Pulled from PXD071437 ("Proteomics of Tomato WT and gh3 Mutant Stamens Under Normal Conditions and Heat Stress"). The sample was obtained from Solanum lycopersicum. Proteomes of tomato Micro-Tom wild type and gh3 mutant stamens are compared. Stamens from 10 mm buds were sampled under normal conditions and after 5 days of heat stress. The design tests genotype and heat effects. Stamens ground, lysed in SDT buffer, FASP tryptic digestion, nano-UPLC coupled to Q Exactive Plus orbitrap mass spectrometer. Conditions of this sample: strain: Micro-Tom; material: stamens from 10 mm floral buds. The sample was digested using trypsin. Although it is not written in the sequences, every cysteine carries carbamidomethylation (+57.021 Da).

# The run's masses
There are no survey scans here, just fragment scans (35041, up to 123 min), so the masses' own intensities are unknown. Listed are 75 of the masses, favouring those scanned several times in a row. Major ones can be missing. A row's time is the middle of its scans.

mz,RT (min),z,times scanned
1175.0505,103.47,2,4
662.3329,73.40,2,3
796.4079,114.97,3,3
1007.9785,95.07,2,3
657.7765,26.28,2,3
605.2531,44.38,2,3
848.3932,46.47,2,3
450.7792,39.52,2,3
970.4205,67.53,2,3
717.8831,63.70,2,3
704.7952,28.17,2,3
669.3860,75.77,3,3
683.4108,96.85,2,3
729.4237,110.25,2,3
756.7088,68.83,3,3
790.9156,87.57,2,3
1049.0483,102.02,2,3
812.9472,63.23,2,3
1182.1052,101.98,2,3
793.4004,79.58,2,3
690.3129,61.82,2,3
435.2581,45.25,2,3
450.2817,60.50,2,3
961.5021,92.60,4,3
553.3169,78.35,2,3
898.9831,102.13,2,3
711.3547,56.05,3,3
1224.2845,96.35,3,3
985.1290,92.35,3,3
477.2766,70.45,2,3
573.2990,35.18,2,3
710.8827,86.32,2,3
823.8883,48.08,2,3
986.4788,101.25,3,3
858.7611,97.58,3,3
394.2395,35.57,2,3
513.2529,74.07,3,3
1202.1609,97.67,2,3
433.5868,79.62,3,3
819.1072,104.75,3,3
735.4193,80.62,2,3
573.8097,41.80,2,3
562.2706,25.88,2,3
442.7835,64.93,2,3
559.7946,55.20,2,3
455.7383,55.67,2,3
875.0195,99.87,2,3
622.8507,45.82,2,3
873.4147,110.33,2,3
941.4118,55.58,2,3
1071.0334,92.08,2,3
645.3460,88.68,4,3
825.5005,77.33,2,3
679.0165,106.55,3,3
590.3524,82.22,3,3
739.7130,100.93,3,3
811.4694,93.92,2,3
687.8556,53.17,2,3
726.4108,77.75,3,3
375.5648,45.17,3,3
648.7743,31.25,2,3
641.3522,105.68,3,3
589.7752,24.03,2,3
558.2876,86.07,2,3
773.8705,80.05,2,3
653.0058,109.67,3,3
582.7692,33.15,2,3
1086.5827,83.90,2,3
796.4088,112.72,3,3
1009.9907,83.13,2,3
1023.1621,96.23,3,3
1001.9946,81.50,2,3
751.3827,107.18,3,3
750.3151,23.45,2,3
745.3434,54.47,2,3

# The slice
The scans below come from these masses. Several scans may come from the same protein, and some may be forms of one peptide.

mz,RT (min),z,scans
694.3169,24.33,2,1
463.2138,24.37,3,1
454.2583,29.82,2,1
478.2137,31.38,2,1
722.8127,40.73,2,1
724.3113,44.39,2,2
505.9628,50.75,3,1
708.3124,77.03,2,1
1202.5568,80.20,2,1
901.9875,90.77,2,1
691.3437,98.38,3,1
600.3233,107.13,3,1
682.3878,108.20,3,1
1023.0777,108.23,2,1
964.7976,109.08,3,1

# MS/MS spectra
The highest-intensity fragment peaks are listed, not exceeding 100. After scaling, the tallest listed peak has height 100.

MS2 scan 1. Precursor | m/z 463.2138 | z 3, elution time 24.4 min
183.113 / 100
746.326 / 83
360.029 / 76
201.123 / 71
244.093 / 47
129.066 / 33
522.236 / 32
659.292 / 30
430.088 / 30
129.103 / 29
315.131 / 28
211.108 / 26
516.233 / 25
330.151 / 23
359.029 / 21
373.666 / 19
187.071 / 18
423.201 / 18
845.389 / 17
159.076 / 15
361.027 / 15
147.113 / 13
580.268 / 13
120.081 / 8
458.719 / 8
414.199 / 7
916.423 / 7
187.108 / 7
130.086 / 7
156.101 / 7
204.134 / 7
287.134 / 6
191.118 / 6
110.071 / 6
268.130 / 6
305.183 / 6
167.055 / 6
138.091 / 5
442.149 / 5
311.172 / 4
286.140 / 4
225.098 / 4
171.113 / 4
Rank 1: EVGADAVSHGCTGK
Reliability: almost certain, 99%
Protein: argininosuccinate synthase (ASS, K4BXV0)
Assigned peaks:
147.113,y1
204.134,y2
305.183,y3
522.236,y5
659.292,y6
330.151,y6^2+
746.326,y7
373.666,y7^2+
845.389,y8
423.201,y8^2+
916.423,y9
458.719,y9^2+
516.233,y10^2+
580.268,y12^2+
286.140,b3
129.103,y1-18
130.086,y1-17
187.108,y2-17
414.199,y8-18^2+
211.108,b2-18
268.130,b3-18
201.123,a2
129.066,GA internal
159.076,TG internal
171.113,AV internal
187.071,AD internal
225.098,SH internal
244.093,GAD internal
315.131,GADA internal
442.149,SHGC internal
110.071,immonium H

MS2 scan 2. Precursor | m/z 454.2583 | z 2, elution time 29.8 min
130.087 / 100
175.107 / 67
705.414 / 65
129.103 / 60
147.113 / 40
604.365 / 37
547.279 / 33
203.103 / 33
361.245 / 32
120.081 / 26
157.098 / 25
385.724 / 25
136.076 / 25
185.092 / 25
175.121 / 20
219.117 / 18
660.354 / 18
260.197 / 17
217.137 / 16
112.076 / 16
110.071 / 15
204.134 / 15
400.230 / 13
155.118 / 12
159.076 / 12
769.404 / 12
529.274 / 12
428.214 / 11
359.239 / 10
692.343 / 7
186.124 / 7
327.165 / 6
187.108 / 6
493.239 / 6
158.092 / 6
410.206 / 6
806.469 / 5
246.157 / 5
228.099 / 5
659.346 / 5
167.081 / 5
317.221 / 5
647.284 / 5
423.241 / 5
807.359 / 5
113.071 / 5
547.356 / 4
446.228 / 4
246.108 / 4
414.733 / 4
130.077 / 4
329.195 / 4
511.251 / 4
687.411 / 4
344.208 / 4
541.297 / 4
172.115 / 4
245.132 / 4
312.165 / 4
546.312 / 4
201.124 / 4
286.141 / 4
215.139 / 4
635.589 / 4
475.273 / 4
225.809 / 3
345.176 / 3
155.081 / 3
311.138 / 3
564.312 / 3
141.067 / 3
Rank 1: TTTGSVTLK
Reliability: almost certain, 99%
Protein: argininosuccinate synthase (ASS, K4BXV0)
Assigned peaks:
147.113,y1
260.197,y2
361.245,y3
604.365,y6
705.414,y7
806.469,y8
203.103,b2
129.103,y1-18
130.087,y1-17
687.411,y7-18
344.208,y7-18^2+
185.092,b2-18
286.141,b3-18
175.107,a2
141.067,TG-18 internal
159.076,TG internal
187.108,SV internal
201.124,VT internal
215.139,TL internal
228.099,TGS-18 internal
246.108,TGS internal
345.176,TGSV internal

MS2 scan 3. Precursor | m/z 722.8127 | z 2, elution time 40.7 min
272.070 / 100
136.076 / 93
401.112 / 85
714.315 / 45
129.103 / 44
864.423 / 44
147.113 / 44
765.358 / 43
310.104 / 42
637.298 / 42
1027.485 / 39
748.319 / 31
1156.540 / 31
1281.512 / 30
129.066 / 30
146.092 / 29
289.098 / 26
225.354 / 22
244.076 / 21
Rank 1: QCEYVQNNFDK
Reliability: almost certain, 99%
Protein: Serine aminopeptidase S33 domain-containing protein (LOC101254287, A0A3Q7FUU7)
Assigned peaks:
147.113,y1
637.298,y5
765.358,y6
864.423,y7
1027.485,y8
1156.540,y9
289.098,b2
129.103,y1-18
748.319,y6-17
272.070,b2-17
401.112,b3-17
1281.512,b10-17
714.315,parent-17^2+
136.076,immonium Y

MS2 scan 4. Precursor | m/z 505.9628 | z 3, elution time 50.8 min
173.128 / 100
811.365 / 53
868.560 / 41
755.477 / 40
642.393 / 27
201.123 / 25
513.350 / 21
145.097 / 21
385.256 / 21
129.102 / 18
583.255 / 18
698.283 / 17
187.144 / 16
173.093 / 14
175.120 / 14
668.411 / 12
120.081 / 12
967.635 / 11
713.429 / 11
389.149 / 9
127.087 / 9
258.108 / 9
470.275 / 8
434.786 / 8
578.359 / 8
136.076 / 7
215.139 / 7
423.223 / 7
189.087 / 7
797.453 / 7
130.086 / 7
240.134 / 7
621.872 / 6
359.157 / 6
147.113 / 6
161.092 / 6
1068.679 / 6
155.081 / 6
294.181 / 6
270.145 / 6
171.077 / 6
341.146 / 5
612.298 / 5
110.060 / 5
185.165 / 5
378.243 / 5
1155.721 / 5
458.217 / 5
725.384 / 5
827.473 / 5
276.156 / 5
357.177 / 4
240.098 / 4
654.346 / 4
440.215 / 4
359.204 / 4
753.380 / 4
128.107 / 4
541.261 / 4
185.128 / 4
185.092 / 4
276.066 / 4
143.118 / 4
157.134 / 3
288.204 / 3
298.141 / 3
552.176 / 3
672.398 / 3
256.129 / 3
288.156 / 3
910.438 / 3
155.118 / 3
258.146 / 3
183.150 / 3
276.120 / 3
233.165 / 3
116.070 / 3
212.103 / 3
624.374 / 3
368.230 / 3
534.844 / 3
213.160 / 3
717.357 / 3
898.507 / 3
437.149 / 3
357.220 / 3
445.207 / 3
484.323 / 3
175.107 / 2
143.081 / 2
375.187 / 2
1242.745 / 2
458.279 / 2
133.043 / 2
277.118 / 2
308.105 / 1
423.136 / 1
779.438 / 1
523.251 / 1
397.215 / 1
Rank 1: ATTSSTVILEKPLR
Reliability: almost certain, 99%
Protein: argininosuccinate synthase (ASS, K4BXV0)
Assigned peaks:
175.120,y1
288.204,y2
385.256,y3
513.350,y4
642.393,y5
755.477,y6
378.243,y6^2+
868.560,y7
434.786,y7^2+
967.635,y8
484.323,y8^2+
1068.679,y9
534.844,y9^2+
1155.721,y10
578.359,y10^2+
1242.745,y11
621.872,y11^2+
672.398,y12^2+
173.093,b2
368.230,y3-17
624.374,y5-18
155.081,b2-18
256.129,b3-18
145.097,a2
258.108,TSS-18 internal
270.145,STV-18 internal
276.120,TSS internal
288.156,STV internal
375.187,SSTV internal

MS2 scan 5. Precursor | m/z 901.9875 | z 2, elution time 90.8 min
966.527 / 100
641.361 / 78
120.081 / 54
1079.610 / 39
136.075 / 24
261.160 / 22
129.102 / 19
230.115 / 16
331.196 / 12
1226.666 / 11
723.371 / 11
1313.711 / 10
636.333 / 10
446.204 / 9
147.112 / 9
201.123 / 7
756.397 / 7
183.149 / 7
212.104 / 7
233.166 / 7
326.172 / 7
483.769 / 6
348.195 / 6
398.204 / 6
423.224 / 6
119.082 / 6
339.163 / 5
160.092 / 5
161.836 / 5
Rank 1: LFTQSFLPLDPNVSPK
Reliability: almost certain, 99%
Protein: Serine aminopeptidase S33 domain-containing protein (LOC101254287, A0A3Q7FUU7)
Assigned peaks:
147.112,y1
331.196,y3
641.361,y6
756.397,y7
966.527,y9
483.769,y9^2+
1079.610,y10
1226.666,y11
1313.711,y12
261.160,b2
129.102,y1-18
233.166,a2
212.104,PN internal
230.115,TQ internal
326.172,PLD internal
348.195,SFL internal
398.204,PNVS internal
423.224,PLDP internal
636.333,PLDPNV internal
120.081,immonium F

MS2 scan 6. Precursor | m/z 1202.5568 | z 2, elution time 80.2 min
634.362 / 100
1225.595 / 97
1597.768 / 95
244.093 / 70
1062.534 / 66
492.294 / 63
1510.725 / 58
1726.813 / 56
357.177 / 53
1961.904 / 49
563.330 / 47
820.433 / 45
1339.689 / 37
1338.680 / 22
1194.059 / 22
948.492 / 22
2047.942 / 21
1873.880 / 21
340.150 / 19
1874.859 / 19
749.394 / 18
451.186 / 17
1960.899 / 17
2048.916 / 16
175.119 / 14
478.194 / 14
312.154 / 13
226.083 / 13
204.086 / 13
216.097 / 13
Rank 1: QDISSFESGDIYNQADAAGFIR
Reliability: almost certain, 99%
Protein: argininosuccinate synthase (ASS, K4BXV0)
Assigned peaks:
175.119,y1
492.294,y4
563.330,y5
634.362,y6
749.394,y7
820.433,y8
948.492,y9
1062.534,y10
1225.595,y11
1338.680,y12
1510.725,y14
1597.768,y15
1726.813,y16
1873.880,y17
1960.899,y18
2047.942,y19
244.093,b2
357.177,b3
226.083,b2-18
340.150,b3-17
216.097,a2

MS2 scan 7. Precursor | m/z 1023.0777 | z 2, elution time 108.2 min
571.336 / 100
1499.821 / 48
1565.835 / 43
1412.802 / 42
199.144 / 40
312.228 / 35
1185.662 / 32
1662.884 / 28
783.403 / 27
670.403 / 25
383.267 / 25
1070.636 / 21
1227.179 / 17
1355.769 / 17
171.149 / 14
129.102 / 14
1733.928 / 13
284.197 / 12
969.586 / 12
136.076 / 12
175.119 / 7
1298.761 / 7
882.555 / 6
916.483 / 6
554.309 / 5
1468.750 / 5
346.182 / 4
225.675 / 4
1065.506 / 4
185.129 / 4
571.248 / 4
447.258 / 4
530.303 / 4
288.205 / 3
Rank 1: VVLAYSGGLDTSVIVPWLR
Reliability: almost certain, 99%
Protein: argininosuccinate synthase (ASS, K4BXV0)
Assigned peaks:
175.119,y1
288.205,y2
571.336,y4
670.403,y5
882.555,y7
969.586,y8
1070.636,y9
1185.662,y10
1355.769,y12
1412.802,y13
1499.821,y14
1662.884,y15
1733.928,y16
199.144,b2
312.228,b3
383.267,b4
554.309,y4-17
171.149,a2
185.129,LA internal
284.197,VLA internal
447.258,VLAY internal
136.076,immonium Y

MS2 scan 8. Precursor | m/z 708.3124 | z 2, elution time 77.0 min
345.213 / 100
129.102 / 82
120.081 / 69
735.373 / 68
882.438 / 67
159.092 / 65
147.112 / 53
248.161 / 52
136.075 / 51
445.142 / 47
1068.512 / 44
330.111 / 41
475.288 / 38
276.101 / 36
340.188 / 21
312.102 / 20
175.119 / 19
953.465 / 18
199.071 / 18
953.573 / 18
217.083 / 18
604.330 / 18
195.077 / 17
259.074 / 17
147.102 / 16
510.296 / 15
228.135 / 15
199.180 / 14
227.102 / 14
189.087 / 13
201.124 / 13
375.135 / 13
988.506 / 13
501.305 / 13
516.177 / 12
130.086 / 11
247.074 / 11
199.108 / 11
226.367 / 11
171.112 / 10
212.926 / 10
Rank 1: ESMDAFMENITK
Reliability: almost certain, 99%
Protein: argininosuccinate synthase (ASS, K4BXV0)
Assigned peaks:
147.112,y1
248.161,y2
475.288,y4
604.330,y5
735.373,y6
882.438,y7
953.465,y8
1068.512,y9
217.083,b2
129.102,y1-18
130.086,y1-17
199.071,b2-18
330.111,b3-18
445.142,b4-18
516.177,b5-18
189.087,a2
228.135,NI internal
247.074,MD internal
375.135,MEN internal
120.081,immonium F

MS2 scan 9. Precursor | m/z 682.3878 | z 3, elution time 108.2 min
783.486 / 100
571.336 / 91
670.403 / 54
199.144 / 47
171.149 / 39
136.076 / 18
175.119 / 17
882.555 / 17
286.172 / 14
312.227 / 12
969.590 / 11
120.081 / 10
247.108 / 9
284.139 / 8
Same neutral mass as scan 7, in a different charge state and at about the same time. Recurring here: scan 7's b2, b3, y1, y4, y5, y7 and y8.
Rank 1: VVLAYSGGLDTSVIVPWLR
Reliability: highly likely, 90%
Protein: argininosuccinate synthase (ASS, K4BXV0)
Assigned peaks:
175.119,y1
571.336,y4
286.172,y4^2+
670.403,y5
783.486,y6
882.555,y7
969.590,y8
199.144,b2
312.227,b3
171.149,a2
284.139,PW internal
136.076,immonium Y

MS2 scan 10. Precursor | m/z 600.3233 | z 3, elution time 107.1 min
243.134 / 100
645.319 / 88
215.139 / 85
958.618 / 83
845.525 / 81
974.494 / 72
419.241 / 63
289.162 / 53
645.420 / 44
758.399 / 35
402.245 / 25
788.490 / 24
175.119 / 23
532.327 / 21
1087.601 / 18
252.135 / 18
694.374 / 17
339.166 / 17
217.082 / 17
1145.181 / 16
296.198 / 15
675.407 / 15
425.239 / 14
Rank 1: ELSPATLLSELNEIGGR
Reliability: highly likely, 90%
Protein: argininosuccinate synthase (ASS, K4BXV0)
Assigned peaks:
175.119,y1
289.162,y3
402.245,y4
974.494,y9
243.134,b2
694.374,b7-18
215.139,a2
217.082,SE internal

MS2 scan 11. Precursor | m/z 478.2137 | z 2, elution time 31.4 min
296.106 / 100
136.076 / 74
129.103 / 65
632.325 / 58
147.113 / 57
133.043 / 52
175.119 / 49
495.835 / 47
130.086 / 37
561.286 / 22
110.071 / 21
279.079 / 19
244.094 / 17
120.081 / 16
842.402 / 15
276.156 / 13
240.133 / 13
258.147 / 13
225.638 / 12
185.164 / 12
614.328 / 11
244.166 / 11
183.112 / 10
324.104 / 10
Rank 1: CYAGDLEK
Reliability: highly likely, 85%
Protein: Serine aminopeptidase S33 domain-containing protein (LOC101254287, A0A3Q7FUU7)
Assigned peaks:
147.113,y1
276.156,y2
561.286,y5
632.325,y6
324.104,b2
129.103,y1-18
130.086,y1-17
258.147,y2-18
133.043,a1
296.106,a2
244.094,AGD internal
136.076,immonium Y

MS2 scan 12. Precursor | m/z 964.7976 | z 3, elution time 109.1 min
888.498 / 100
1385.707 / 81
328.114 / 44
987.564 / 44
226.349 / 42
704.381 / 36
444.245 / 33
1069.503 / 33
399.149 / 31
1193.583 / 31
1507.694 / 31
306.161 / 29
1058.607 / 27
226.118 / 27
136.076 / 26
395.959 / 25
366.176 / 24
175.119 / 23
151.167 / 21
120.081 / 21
Rank 1: IYDGMYHSLIQGEPDDAVAIVLADMR
Reliability: highly likely, 90%
Protein: Serine aminopeptidase S33 domain-containing protein (LOC101254287, A0A3Q7FUU7)
Assigned peaks:
175.119,y1
306.161,y2
704.381,y6
888.498,y8
987.564,y9
1058.607,y10
1385.707,y13
1193.583,b10
1507.694,b13
328.114,PDD internal
136.076,immonium Y

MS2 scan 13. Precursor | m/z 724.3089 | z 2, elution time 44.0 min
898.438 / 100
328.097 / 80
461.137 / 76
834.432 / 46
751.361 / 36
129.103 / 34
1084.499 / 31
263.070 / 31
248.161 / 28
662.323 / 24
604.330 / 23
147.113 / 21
Relative to scan 8, this peptide measures about 31.99 Da heavier. The peaks in common include scan 8's y1, y2 and y5.
Rank 1: ESM[Oxidation]DAFM[Oxidation]ENITK
Reliability: almost certain, 99%
Protein: argininosuccinate synthase (ASS, K4BXV0)
Assigned peaks:
147.113,y1
248.161,y2
604.330,y5
751.361,y6
898.438,y7
1084.499,y9
129.103,y1-18
834.432,y7-64
461.137,b4-18
263.070,M[Oxidation]D internal

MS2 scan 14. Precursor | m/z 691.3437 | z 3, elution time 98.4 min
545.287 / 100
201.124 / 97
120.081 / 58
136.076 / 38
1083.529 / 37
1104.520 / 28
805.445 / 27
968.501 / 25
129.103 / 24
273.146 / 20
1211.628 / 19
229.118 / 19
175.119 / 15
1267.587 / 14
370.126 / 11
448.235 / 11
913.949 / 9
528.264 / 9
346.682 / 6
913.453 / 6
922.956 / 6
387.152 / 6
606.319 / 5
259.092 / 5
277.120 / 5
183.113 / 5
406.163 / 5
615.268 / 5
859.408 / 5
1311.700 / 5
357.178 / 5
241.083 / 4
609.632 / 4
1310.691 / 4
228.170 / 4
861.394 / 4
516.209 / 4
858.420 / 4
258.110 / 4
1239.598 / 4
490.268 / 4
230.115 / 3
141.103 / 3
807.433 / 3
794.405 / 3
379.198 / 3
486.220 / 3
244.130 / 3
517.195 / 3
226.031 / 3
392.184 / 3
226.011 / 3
Rank 1: DLQEEFVKDYIFPCLR
Reliability: almost certain, 99%
Protein: argininosuccinate synthase (ASS, K4BXV0)
Assigned peaks:
175.119,y1
448.235,y3
545.287,y4
273.146,y4^2+
346.682,y5^2+
805.445,y6
968.501,y7
1083.529,y8
1211.628,y9
606.319,y9^2+
1310.691,y10
858.420,y13^2+
229.118,b2
357.178,b3
486.220,b4
615.268,b5
861.394,b7
1104.520,b9
1267.587,b10
528.264,y4-17
913.453,y14-18^2+
913.949,y14-17^2+
201.124,a2
1239.598,a10
228.170,VK internal
230.115,QE-28 internal
241.083,EE-18 internal
244.130,KD internal
258.110,QE internal
259.092,EE internal
277.120,EF internal
387.152,QEE internal
392.184,DYI internal
406.163,EEF internal
490.268,FVKD internal
120.081,immonium F
136.076,immonium Y
1311.700,y10 isotope

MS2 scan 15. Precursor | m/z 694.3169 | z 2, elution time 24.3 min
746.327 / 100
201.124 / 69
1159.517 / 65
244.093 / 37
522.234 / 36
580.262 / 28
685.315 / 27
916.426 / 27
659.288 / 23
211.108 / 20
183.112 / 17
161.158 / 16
Same neutral mass as scan 1, in a different charge state and at about the same time. Recurring here: scan 1's y5, y6, y7, y9 and y12^2+.
Rank 1: EVGADAVSHGCTGK
Reliability: highly likely, 90%
Protein: argininosuccinate synthase (ASS, K4BXV0)
Assigned peaks:
522.234,y5
659.288,y6
746.327,y7
916.426,y9
1159.517,y12
580.262,y12^2+
211.108,b2-18
201.124,a2
685.315,parent-18^2+
244.093,GAD internal

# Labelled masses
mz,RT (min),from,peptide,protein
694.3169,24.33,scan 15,EVGADAVSHGCTGK,ASS
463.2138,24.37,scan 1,EVGADAVSHGCTGK,ASS
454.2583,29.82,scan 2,TTTGSVTLK,ASS
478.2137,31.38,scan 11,CYAGDLEK,Serine aminopeptidase S33 domain-containing protein (A0A3Q7FUU7)
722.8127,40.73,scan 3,QCEYVQNNFDK,Serine aminopeptidase S33 domain-containing protein (A0A3Q7FUU7)
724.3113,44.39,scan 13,ESM[Oxidation]DAFM[Oxidation]ENITK,ASS
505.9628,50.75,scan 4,ATTSSTVILEKPLR,ASS
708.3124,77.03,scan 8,ESMDAFMENITK,ASS
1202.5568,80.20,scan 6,QDISSFESGDIYNQADAAGFIR,ASS
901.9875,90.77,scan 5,LFTQSFLPLDPNVSPK,Serine aminopeptidase S33 domain-containing protein (A0A3Q7FUU7)
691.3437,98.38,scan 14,DLQEEFVKDYIFPCLR,ASS
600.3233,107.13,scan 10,ELSPATLLSELNEIGGR,ASS
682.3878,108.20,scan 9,VVLAYSGGLDTSVIVPWLR,ASS
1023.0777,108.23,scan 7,VVLAYSGGLDTSVIVPWLR,ASS
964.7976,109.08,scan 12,IYDGMYHSLIQGEPDDAVAIVLADMR,Serine aminopeptidase S33 domain-containing protein (A0A3Q7FUU7)

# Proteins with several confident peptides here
- Scans 1, 2, 4, 6, 7, 8, 9, 10, 13, 14 and 15: 8 peptides of argininosuccinate synthase (ASS, K4BXV0). These scans cover residues 80-93, 99-117, 157-172, 202-215, 329-345, 417-437 and 457-478 of its 494 residues.
- Scans 3, 5, 11 and 12: 4 peptides of Serine aminopeptidase S33 domain-containing protein (LOC101254287, A0A3Q7FUU7). These scans cover residues 41-56, 103-110, 237-247 and 284-309 of its 327 residues.